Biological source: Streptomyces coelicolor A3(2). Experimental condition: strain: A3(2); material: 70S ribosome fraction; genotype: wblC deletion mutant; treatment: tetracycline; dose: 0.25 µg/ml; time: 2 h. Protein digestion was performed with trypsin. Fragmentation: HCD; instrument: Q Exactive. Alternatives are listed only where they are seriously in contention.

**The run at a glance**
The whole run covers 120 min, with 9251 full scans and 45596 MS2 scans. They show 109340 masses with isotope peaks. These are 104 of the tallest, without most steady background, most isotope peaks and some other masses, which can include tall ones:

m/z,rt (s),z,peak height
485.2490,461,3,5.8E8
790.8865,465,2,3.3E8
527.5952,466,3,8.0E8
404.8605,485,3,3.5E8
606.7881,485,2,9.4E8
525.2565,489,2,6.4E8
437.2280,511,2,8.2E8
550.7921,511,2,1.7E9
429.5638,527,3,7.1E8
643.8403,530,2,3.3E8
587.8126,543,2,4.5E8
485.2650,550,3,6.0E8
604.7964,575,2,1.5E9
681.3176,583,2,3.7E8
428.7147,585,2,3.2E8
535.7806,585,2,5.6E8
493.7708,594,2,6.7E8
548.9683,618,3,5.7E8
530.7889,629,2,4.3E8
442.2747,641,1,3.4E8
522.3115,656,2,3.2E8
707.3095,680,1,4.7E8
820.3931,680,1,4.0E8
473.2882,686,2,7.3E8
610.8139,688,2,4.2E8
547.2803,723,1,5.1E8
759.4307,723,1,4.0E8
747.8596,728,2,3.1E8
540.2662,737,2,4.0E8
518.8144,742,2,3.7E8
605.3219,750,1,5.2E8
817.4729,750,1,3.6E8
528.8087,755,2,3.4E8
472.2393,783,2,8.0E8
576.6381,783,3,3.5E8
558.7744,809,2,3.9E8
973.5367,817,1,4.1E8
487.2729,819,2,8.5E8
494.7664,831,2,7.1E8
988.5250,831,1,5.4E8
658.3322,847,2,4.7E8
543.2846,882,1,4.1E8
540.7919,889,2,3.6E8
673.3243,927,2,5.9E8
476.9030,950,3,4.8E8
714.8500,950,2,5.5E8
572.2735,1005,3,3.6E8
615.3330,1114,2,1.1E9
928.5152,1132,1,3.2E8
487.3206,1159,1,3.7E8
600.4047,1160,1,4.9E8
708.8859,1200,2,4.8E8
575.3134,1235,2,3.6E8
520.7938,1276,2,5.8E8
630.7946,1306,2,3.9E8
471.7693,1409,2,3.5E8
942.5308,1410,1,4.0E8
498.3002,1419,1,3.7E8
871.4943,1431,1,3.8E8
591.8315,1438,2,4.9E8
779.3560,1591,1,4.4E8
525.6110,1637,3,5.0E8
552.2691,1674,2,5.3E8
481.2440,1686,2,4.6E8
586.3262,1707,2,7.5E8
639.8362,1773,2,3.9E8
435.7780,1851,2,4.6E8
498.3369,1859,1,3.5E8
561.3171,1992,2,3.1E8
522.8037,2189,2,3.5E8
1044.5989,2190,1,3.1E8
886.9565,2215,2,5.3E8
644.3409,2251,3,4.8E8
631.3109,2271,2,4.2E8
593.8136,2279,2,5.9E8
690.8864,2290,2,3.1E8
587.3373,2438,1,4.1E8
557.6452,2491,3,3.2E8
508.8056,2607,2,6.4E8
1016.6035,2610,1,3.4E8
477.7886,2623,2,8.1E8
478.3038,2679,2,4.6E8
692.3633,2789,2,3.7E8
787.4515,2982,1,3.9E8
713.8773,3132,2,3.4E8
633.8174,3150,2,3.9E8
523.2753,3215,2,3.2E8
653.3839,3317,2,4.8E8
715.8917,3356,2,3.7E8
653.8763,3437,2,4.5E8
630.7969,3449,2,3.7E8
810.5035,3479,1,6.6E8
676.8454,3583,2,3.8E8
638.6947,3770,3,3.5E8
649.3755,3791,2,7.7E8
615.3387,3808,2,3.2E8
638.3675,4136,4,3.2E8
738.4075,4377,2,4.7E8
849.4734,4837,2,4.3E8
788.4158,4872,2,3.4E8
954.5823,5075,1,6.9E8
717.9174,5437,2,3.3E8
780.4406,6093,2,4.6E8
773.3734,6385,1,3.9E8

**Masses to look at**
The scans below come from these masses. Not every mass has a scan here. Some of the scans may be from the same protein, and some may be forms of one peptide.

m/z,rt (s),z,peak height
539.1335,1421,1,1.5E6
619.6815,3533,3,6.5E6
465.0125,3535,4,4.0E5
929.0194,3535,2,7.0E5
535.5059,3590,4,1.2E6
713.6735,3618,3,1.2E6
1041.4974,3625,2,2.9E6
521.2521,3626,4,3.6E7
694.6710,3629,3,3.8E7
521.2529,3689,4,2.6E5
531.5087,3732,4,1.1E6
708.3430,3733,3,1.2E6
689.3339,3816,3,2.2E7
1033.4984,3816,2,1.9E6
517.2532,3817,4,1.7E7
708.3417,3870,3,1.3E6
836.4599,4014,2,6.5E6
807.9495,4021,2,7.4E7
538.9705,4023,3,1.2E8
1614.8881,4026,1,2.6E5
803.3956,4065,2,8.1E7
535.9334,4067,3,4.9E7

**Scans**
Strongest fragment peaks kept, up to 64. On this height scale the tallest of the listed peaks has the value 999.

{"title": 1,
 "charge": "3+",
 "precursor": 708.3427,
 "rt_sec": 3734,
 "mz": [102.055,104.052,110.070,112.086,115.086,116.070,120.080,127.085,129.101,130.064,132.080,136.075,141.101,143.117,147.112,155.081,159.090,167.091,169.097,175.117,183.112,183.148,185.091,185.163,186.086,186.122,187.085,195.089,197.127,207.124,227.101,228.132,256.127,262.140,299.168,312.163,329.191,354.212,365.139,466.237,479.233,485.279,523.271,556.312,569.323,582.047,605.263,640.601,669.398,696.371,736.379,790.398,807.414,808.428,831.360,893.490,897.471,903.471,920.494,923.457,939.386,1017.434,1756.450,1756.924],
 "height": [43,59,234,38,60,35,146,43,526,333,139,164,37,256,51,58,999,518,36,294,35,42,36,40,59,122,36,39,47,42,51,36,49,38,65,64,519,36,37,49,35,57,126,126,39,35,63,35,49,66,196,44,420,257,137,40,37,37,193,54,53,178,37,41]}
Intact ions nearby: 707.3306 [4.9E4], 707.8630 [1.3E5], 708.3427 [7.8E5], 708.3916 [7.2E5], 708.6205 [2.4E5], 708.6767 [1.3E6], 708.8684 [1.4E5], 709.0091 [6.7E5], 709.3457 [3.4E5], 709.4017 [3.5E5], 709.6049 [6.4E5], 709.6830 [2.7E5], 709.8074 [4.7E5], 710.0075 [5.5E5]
Call: MGSGKGSPEWWIANVH[Carbamidomethyl]PGR
Estimated probability: 90%
Annotation: [(159.090, "Imm-W"), (329.191, "y3"), (807.414, "y7"), (175.117, "y1"), (110.070, "Imm-H"), (736.379, "y6"), (920.494, "y8"), (1017.434, "b10"), (831.360, "b9"), (523.271, "y4"), (186.122, "internal GK"), (299.168, "internal IAN"), (312.163, "y3-NH3"), (605.263, "b7"), (104.052, "Imm-M"), (186.086, "internal AN"), (155.081, "internal PG"), (227.101, "internal PE"), (790.398, "y7-NH3"), (127.085, "internal PG-CO"), (102.055, "Imm-E"), (112.086, "Imm-R-NH3"), (262.140, "y4++"), (903.471, "y8-NH3"), (185.091, "internal SP"), (479.233, "internal ANVH[Carbamidomethyl]")]

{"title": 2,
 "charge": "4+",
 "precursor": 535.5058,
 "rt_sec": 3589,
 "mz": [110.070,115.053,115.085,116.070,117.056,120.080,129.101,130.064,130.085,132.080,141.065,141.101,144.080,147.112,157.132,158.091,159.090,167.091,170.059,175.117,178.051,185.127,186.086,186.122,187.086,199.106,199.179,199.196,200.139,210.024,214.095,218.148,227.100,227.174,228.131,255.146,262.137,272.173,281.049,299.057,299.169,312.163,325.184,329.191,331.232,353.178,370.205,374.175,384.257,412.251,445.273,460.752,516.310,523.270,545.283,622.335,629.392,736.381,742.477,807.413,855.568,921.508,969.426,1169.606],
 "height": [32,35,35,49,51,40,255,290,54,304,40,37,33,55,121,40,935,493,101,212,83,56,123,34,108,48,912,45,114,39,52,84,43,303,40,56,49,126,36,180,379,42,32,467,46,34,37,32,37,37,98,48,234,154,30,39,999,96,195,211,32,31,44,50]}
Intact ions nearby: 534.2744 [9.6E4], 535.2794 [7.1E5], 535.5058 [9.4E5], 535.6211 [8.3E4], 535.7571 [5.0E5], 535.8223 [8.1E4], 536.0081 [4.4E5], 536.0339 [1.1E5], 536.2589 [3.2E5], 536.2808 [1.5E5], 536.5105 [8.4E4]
Call: M[Oxidation]GSGKGSPEWWIANVH[Carbamidomethyl]PGR
Estimated probability: 20%
Lower-ranked matches: MGSGKGSPEW[Oxidation]WIANVH[Carbamidomethyl]PGR, probability 10%; MGSGKGSPEWW[Oxidation]IANVH[Carbamidomethyl]PGR, probability 10%
Annotation (first sequence): [(159.090, "Imm-W"), (329.191, "y3"), (299.169, "internal IAN"), (175.117, "y1"), (807.413, "y7"), (523.270, "y4"), (736.381, "y6"), (262.137, "y4++"), (460.752, "y8++"), (969.426, "b10-CH4SO"), (312.163, "y3-NH3"), (158.091, "y1-NH3"), (141.065, "b2-CH4SO"), (622.335, "y5"), (370.205, "internal KGSP"), (110.070, "Imm-H"), (545.283, "y9-NH3++")]

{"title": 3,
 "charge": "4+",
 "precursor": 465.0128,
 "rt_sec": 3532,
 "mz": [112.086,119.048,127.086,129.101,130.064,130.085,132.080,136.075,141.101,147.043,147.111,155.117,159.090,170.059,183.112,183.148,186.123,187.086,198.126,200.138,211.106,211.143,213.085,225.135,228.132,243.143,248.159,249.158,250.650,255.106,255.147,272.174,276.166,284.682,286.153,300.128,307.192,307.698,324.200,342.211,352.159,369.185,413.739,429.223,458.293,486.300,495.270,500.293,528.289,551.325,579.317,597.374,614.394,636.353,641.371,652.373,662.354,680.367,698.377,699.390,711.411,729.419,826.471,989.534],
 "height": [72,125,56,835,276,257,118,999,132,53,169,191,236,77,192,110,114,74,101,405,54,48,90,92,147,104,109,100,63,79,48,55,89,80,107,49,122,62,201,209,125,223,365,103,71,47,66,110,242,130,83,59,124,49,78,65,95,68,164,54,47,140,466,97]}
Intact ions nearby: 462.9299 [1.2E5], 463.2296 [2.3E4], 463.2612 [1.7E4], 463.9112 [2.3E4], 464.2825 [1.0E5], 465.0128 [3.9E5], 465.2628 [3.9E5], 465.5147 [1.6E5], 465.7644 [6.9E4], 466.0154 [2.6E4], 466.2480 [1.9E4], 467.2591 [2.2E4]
Call: GGKVWINIYPDRPLTK
Estimated probability: 99%
Annotation: [(136.075, "Imm-Y"), (129.101, "y1-H2O"), (826.471, "y7"), (200.138, "internal IN-CO"), (413.739, "y7++"), (130.085, "y1-NH3"), (528.289, "b5"), (159.090, "Imm-W"), (369.185, "internal PDR"), (342.211, "b4"), (324.200, "b4-H2O"), (147.111, "y1"), (228.132, "internal IN"), (729.419, "y6"), (614.394, "y5"), (186.123, "internal GK"), (183.148, "internal PL-CO"), (500.293, "a5"), (248.159, "y2"), (286.153, "internal VW"), (243.143, "b3"), (989.534, "y8"), (225.135, "b3-H2O"), (213.085, "internal PD"), (579.317, "internal PDRPL"), (641.371, "b6"), (112.086, "Imm-R-NH3"), (458.293, "y4"), (680.367, "internal PDRPLT"), (495.270, "y8++"), (307.698, "y5++"), (211.143, "internal PL"), (711.411, "y6-H2O")]

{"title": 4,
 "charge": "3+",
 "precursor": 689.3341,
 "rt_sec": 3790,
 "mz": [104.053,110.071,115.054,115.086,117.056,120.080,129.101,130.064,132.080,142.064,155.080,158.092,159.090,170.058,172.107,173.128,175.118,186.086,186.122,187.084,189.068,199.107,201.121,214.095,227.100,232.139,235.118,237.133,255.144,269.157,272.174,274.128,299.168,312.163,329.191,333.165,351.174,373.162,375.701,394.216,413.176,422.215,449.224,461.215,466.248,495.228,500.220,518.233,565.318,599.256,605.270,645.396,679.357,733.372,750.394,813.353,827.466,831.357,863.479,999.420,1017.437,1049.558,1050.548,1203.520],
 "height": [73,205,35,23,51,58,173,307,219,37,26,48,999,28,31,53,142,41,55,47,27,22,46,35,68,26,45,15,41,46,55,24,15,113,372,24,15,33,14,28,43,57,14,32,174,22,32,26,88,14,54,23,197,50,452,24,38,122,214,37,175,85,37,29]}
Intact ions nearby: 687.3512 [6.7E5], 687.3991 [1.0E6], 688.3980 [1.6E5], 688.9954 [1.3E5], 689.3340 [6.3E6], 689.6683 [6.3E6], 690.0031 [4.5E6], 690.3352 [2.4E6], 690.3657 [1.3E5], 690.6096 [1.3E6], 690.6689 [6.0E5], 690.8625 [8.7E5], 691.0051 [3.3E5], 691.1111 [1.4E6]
Compared with scan 1, this peptide measures about 57.03 Da lighter. Shared peaks include that scan's b7, b9, b10, y1 and y3. Shifted by that mass: scan 1's y4 to 466.248, y6 to 679.357, y7 to 750.394, y8 to 863.479.
Call: MGSGKGSPEWWIANVHPGR
Estimated probability: 99%
Annotation: [(159.090, "Imm-W"), (750.394, "y7"), (329.191, "y3"), (863.479, "y8"), (110.071, "Imm-H"), (679.357, "y6"), (1017.437, "b10"), (466.248, "y4"), (175.118, "y1"), (831.357, "b9"), (312.163, "y3-NH3"), (565.318, "y5"), (1049.558, "y9"), (104.053, "Imm-M"), (227.100, "internal PE"), (422.215, "internal ANVH"), (186.122, "internal GK"), (605.270, "b7"), (733.372, "y7-NH3"), (158.092, "y1-NH3"), (235.118, "internal HP"), (413.176, "internal PEW"), (186.086, "internal AN"), (999.420, "b10-H2O"), (373.162, "internal WW"), (500.220, "b6-H2O"), (461.215, "b5"), (1203.520, "b11"), (189.068, "b2"), (518.233, "b6"), (155.080, "internal PG"), (232.139, "y2"), (813.353, "b9-H2O"), (199.107, "internal PE-CO"), (351.174, "internal NVH"), (237.133, "internal VH"), (299.168, "internal IAN"), (449.224, "y4-NH3"), (375.701, "y7++"), (599.256, "internal PEWW")]

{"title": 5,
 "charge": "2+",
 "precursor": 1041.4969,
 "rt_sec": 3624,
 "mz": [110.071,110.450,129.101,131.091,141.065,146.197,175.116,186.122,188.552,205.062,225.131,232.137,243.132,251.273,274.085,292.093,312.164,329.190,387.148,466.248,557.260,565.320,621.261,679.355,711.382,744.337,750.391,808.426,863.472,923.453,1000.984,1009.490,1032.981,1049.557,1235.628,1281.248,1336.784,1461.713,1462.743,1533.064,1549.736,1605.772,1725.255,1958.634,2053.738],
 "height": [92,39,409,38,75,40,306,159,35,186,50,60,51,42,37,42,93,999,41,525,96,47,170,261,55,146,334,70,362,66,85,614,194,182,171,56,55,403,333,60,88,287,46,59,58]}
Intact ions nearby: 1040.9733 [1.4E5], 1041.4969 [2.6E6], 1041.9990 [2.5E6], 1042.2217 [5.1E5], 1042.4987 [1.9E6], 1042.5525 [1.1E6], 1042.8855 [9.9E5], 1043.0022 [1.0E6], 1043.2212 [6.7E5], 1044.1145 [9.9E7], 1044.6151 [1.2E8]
Compared with scan 4, this peptide measures about 16.00 Da heavier. Shared peaks include that scan's y2, y3, y4, y5, y6, y7, y8 and y9. Moved by the same mass: that scan's b2 to 205.062, b7 to 621.261.
Call: M[Oxidation]GSGKGSPEWWIANVHPGR
Estimated probability: 99%
Annotation: [(329.190, "y3"), (1009.490, "precursor-CH4SO++"), (466.248, "y4"), (1461.713, "y12"), (863.472, "y8"), (750.391, "y7"), (175.116, "y1"), (1605.772, "y14"), (679.355, "y6"), (1032.981, "precursor-NH3++"), (205.062, "b2"), (1049.557, "y9"), (1235.628, "y10"), (621.261, "b7"), (186.122, "internal GK"), (557.260, "b7-CH4SO"), (312.164, "y3-NH3"), (110.071, "Imm-H"), (141.065, "b2-CH4SO"), (232.137, "y2"), (565.320, "y5"), (292.093, "b3"), (274.085, "b3-H2O")]

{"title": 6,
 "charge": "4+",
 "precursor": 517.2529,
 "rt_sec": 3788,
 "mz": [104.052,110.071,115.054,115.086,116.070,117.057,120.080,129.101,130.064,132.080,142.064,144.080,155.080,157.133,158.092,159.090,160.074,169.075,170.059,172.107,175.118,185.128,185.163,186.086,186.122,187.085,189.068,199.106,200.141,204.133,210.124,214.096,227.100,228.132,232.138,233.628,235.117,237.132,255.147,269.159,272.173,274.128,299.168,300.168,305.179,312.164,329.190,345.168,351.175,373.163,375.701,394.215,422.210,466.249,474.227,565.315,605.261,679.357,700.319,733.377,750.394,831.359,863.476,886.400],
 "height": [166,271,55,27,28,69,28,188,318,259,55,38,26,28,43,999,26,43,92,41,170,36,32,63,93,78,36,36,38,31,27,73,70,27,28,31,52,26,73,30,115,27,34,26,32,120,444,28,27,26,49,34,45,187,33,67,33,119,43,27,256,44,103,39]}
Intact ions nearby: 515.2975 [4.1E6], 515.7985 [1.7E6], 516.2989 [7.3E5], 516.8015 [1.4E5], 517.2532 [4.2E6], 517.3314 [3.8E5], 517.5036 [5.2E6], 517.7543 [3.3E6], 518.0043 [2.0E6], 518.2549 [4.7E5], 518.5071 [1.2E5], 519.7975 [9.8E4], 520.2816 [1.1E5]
The same neutral mass as scan 4, in a different charge state and at about the same time. Shared peaks include that scan's y2, y3, y4, y5, y6, y7, y7++ and y8.
Call: MGSGKGSPEWWIANVHPGR
Estimated probability: 99%
Annotation: [(159.090, "Imm-W"), (329.190, "y3"), (110.071, "Imm-H"), (750.394, "y7"), (466.249, "y4"), (175.118, "y1"), (104.052, "Imm-M"), (312.164, "y3-NH3"), (679.357, "y6"), (272.173, "internal WI-CO"), (863.476, "y8"), (186.122, "internal GK"), (227.100, "internal PE"), (565.315, "y5"), (186.086, "internal AN"), (235.117, "internal HP"), (375.701, "y7++"), (422.210, "internal ANVH"), (831.359, "b9"), (158.092, "y1-NH3"), (189.068, "b2"), (185.128, "internal IA"), (199.106, "internal PE-CO"), (299.168, "internal IAN"), (605.261, "b7"), (233.628, "y4++"), (232.138, "y2"), (157.133, "internal IA-CO"), (345.168, "internal WW-CO"), (351.175, "internal NVH"), (237.132, "internal VH"), (373.163, "internal WW"), (300.168, "internal WI"), (155.080, "internal PG")]

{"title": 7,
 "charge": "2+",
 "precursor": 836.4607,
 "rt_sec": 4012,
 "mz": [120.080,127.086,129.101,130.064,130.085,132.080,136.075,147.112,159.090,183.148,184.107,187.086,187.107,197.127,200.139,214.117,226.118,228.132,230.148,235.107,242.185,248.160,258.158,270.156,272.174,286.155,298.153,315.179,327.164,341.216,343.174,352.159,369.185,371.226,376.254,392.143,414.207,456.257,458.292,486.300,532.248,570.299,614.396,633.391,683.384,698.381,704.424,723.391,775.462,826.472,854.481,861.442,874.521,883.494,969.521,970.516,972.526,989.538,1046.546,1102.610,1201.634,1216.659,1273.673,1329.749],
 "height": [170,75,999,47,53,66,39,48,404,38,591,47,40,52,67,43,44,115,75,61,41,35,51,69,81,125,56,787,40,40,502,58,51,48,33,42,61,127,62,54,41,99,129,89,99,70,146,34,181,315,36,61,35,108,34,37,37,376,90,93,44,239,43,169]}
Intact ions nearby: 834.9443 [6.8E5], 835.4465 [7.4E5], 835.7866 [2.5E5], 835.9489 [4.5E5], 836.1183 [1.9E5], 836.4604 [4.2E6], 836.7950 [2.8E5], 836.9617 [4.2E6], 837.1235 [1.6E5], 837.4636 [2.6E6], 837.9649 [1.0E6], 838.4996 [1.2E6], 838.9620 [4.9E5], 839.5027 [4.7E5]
Against scan 3, the neutral mass is about 185.12 Da lighter. The peaks in common include scan 3's y1, y2, y4, y5, y7 and y8. Shifted by that mass: scan 3's b5 to 343.174 (b2 here), b6 to 456.257 (b3 here).
Call: [Carbamidomethyl]-VWINIYPDRPLTK
Estimated probability: 70%
Annotation: [(129.101, "a1"), (315.179, "a2"), (343.174, "b2"), (159.090, "Imm-W"), (989.538, "y8"), (826.472, "y7"), (1216.659, "y10"), (1329.749, "y11"), (614.396, "y5"), (456.257, "b3"), (228.132, "internal IN"), (683.384, "b5"), (570.299, "b4"), (1102.610, "y9"), (230.148, "y2-H2O"), (200.139, "internal IN-CO"), (458.292, "y4"), (414.207, "internal WIN"), (130.085, "y1-NH3"), (369.185, "internal PDR"), (147.112, "y1"), (532.248, "internal YPDR"), (341.216, "internal INI"), (136.075, "Imm-Y"), (248.160, "y2")]

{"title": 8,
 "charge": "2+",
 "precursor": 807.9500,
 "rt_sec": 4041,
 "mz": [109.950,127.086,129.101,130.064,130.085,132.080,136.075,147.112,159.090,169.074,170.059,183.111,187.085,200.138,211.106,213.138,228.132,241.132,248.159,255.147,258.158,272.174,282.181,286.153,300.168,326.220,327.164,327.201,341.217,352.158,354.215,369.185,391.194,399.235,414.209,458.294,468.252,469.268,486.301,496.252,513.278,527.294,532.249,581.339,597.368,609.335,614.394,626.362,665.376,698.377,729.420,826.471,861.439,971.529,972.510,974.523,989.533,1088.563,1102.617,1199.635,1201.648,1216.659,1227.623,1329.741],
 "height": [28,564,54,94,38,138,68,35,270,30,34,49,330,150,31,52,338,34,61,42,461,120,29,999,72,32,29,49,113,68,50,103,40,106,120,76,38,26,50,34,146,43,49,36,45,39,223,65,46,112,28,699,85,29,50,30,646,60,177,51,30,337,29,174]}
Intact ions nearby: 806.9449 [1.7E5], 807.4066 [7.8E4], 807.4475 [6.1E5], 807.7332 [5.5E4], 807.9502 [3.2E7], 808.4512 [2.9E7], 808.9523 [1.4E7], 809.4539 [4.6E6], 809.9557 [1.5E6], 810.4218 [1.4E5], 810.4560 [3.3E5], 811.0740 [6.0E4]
Compared with scan 3, this peptide measures about 242.14 Da lighter. Recurring here: that scan's y1, y2, y4, y5, y6, y7 and y8. Shifted by that mass: that scan's b5 to 286.153 (b2 here), b6 to 399.235 (b3 here).
Call: VWINIYPDRPLTK
Estimated probability: 98%
Annotation: [(286.153, "b2"), (826.471, "y7"), (989.533, "y8"), (258.158, "a2"), (228.132, "internal IN"), (1216.659, "y10"), (159.090, "Imm-W"), (614.394, "y5"), (1102.617, "y9"), (1329.741, "y11"), (200.138, "internal IN-CO"), (513.278, "b4"), (272.174, "internal WI-CO"), (414.209, "internal WIN"), (341.217, "internal INI"), (399.235, "b3"), (369.185, "internal PDR"), (458.294, "y4"), (300.168, "internal WI"), (136.075, "Imm-Y"), (626.362, "b5"), (248.159, "y2"), (129.101, "y1-H2O"), (1199.635, "y10-NH3"), (972.510, "y8-NH3"), (532.249, "internal YPDR"), (665.376, "y11++"), (597.368, "y5-NH3"), (527.294, "internal WINI"), (391.194, "internal NIY"), (609.335, "b5-NH3"), (130.085, "y1-NH3"), (147.112, "y1"), (496.252, "b4-NH3"), (971.529, "y8-H2O"), (729.420, "y6")]

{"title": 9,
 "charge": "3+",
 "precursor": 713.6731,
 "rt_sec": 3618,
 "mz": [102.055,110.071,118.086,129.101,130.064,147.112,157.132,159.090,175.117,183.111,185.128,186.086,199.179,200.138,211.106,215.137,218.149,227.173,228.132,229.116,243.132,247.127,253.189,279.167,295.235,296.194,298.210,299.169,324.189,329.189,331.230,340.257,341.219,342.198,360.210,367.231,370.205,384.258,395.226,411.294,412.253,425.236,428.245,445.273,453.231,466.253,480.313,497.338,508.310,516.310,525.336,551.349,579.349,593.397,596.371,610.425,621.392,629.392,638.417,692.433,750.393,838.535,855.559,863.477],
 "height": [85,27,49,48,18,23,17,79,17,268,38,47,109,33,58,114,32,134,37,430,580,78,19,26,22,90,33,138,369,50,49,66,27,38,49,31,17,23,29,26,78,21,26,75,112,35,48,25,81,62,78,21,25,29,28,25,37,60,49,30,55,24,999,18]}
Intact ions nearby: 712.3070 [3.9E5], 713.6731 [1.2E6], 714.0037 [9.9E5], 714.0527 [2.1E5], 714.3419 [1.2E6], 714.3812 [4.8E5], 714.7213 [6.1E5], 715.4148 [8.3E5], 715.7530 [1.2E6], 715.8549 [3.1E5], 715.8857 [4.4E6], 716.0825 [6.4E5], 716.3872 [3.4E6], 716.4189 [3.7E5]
Call: [Carbamidomethyl]-M[Oxidation]GSGKGSPEWWIANVHPGR
Estimated probability: 20%
Lower-ranked matches: M[Oxidation]GSGK[Carbamidomethyl]GSPEWWIANVHPGR, probability 10%
Annotation (first sequence): [(102.055, "Imm-E"), (159.090, "Imm-W"), (750.393, "y7"), (329.189, "y3"), (110.071, "Imm-H"), (863.477, "y8"), (175.117, "y1")]

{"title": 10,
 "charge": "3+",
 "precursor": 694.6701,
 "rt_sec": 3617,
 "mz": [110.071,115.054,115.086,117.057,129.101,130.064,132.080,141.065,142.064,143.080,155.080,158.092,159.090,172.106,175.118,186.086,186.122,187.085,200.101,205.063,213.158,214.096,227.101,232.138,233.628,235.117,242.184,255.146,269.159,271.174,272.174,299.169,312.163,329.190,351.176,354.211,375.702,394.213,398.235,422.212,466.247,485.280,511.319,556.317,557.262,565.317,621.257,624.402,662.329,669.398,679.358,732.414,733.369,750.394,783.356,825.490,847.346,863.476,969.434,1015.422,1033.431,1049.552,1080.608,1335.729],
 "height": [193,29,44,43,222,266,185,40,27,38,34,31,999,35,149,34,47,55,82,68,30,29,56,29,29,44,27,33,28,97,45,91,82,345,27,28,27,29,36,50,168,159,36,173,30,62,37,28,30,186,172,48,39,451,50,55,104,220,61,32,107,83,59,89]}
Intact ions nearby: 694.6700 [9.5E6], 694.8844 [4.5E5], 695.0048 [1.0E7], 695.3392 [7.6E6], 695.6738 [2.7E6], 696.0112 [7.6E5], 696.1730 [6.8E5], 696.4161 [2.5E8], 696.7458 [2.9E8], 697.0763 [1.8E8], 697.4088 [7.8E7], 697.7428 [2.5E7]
The same neutral mass as scan 5, in a different charge state and at about the same time. Shared peaks include that scan's y2, y3, y4, y5, y6, y7, y8 and y9.
Call: M[Oxidation]GSGKGSPEWWIANVHPGR
Estimated probability: 99%
Annotation: [(159.090, "Imm-W"), (750.394, "y7"), (329.190, "y3"), (863.476, "y8"), (110.071, "Imm-H"), (679.358, "y6"), (466.247, "y4"), (175.118, "y1"), (1033.431, "b10"), (847.346, "b9"), (299.169, "internal IAN"), (1049.552, "y9"), (312.163, "y3-NH3"), (205.063, "b2"), (565.317, "y5"), (969.434, "b10-CH4SO"), (227.101, "internal PE"), (783.356, "b9-CH4SO"), (422.212, "internal ANVH"), (186.122, "internal GK"), (235.117, "internal HP"), (141.065, "b2-CH4SO"), (733.369, "y7-NH3"), (621.257, "b7"), (398.235, "internal IANV"), (186.086, "internal AN"), (155.080, "internal PG"), (1015.422, "b10-H2O"), (158.092, "y1-NH3"), (557.262, "b7-CH4SO"), (662.329, "y6-NH3"), (232.138, "y2"), (233.628, "y4++"), (351.176, "internal NVH"), (375.702, "y7++")]

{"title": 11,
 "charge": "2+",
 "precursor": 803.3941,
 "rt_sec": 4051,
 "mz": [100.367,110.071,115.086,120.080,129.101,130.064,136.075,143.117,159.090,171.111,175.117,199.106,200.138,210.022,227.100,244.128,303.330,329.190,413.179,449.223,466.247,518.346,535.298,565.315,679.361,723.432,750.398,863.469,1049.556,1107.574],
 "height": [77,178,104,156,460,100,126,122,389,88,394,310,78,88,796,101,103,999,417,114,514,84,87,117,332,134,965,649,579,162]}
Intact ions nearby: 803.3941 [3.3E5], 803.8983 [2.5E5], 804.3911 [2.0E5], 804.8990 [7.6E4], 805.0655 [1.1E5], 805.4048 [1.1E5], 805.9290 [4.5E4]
Relative to scan 4, this peptide measures about 460.21 Da lighter. The peaks in common include scan 4's y1, y3, y4, y5, y6, y7, y8 and y9.
Call: GSPEWWIANVHPGR
Estimated probability: 99%
Annotation: [(329.190, "y3"), (750.398, "y7"), (227.100, "internal PE"), (863.469, "y8"), (1049.556, "y9"), (466.247, "y4"), (413.179, "internal PEW"), (175.117, "y1"), (159.090, "Imm-W"), (679.361, "y6"), (199.106, "internal PE-CO"), (110.071, "Imm-H"), (565.315, "y5"), (449.223, "y4-NH3")]

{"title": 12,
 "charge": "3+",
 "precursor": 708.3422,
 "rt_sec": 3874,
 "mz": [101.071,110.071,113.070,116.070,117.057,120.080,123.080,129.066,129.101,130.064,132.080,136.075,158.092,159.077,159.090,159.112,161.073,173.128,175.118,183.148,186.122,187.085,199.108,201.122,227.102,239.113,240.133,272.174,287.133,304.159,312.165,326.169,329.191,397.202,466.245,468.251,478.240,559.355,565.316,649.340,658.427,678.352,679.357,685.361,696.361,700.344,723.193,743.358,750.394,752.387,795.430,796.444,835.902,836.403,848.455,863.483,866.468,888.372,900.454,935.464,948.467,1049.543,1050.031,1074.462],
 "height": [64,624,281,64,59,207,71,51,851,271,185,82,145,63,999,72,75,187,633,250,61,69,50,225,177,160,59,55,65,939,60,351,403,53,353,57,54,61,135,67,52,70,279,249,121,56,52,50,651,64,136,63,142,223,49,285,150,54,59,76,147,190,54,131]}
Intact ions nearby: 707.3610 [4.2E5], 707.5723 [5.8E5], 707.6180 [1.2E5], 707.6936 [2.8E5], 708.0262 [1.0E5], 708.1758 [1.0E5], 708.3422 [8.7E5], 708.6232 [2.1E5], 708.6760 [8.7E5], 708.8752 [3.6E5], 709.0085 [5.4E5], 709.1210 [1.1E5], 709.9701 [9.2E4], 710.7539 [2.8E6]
Call: [Carbamidomethyl]-MGSGKGSPEWWIANVHPGR
Estimated probability: 45%
Lower-ranked matches: M[Carbamidomethyl]GSGKGSPEWWIANVHPGR, probability 15%; MGSGK[Carbamidomethyl]GSPEWWIANVHPGR, probability 10%
Annotation (first sequence): [(159.090, "Imm-W"), (750.394, "y7"), (175.118, "y1"), (110.071, "Imm-H"), (329.191, "y3"), (466.245, "y4"), (863.483, "y8"), (679.357, "y6"), (1049.543, "y9"), (227.102, "internal PE"), (158.092, "y1-NH3"), (565.316, "y5"), (1074.462, "b10"), (161.073, "a1"), (186.122, "internal GK"), (312.165, "y3-NH3"), (888.372, "b9"), (199.108, "internal PE-CO")]

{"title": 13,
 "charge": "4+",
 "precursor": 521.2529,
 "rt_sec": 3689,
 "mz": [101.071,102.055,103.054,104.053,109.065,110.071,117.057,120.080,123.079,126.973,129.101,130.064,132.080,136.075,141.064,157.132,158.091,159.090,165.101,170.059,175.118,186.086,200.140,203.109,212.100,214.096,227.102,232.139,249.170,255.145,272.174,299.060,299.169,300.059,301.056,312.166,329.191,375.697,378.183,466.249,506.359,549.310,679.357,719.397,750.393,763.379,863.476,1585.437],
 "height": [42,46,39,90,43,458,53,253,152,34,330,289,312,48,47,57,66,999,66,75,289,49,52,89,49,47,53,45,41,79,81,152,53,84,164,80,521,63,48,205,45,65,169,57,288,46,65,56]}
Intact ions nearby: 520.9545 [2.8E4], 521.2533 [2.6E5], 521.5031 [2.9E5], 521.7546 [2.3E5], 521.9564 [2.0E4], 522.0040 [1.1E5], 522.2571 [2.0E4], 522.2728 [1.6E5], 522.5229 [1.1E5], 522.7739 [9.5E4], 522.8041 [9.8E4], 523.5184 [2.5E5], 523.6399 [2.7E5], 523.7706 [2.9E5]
Same neutral mass as scan 5, in a different charge state. Shared peaks include that scan's y1, y2, y3, y4, y6, y7 and y8.
Call: M[Oxidation]GSGKGSPEWWIANVHPGR
Estimated probability: 85%
Annotation: [(159.090, "Imm-W"), (329.191, "y3"), (110.071, "Imm-H"), (175.118, "y1"), (750.393, "y7"), (466.249, "y4"), (679.357, "y6"), (104.053, "Imm-M"), (312.166, "y3-NH3"), (158.091, "y1-NH3"), (165.101, "y3++"), (863.476, "y8"), (375.697, "y7++"), (299.169, "internal IAN"), (227.102, "internal PE"), (186.086, "internal AN"), (141.064, "b2-CH4SO"), (102.055, "Imm-E"), (232.139, "y2")]

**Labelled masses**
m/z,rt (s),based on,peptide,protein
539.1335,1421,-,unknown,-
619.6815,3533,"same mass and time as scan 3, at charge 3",GGKVWINIYPDRPLTK,rplP
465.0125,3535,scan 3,GGKVWINIYPDRPLTK,rplP
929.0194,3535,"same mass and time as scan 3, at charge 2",GGKVWINIYPDRPLTK,rplP
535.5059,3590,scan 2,M[Oxidation]GSGKGSPEWWIANVH[Carbamidomethyl]PGR (only a guess),"rplP, if the peptide is right"
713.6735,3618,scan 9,[Carbamidomethyl]-M[Oxidation]GSGKGSPEWWIANVHPGR (only a guess),"rplP, if the peptide is right"
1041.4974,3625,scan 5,M[Oxidation]GSGKGSPEWWIANVHPGR,rplP
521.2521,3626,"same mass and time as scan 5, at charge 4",M[Oxidation]GSGKGSPEWWIANVHPGR,rplP
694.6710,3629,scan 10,M[Oxidation]GSGKGSPEWWIANVHPGR,rplP
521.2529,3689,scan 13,M[Oxidation]GSGKGSPEWWIANVHPGR,rplP
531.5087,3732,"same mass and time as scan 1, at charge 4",MGSGKGSPEWWIANVH[Carbamidomethyl]PGR,rplP
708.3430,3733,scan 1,MGSGKGSPEWWIANVH[Carbamidomethyl]PGR,rplP
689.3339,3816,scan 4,MGSGKGSPEWWIANVHPGR,rplP
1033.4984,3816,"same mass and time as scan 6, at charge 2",MGSGKGSPEWWIANVHPGR,rplP
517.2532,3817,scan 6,MGSGKGSPEWWIANVHPGR,rplP
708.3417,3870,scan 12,[Carbamidomethyl]-MGSGKGSPEWWIANVHPGR (only a guess),"rplP, if the peptide is right"
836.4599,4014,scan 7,[Carbamidomethyl]-VWINIYPDRPLTK (uncertain),"rplP, if the peptide is right"
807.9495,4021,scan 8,VWINIYPDRPLTK,rplP
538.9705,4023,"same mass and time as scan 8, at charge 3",VWINIYPDRPLTK,rplP
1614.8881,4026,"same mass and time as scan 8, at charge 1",VWINIYPDRPLTK,rplP
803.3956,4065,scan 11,GSPEWWIANVHPGR,rplP
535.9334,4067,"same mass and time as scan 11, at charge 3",GSPEWWIANVHPGR,rplP

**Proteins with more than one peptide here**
- Scans 1, 3, 4, 5, 6, 8, 10, 11 and 13: 4 peptides of Large ribosomal subunit protein uL16 (rplP, Q9L0D3). These scans cover residues 61-76 and 83-101 of its 139 residues. Scans 2, 7, 9 and 12 may belong here too.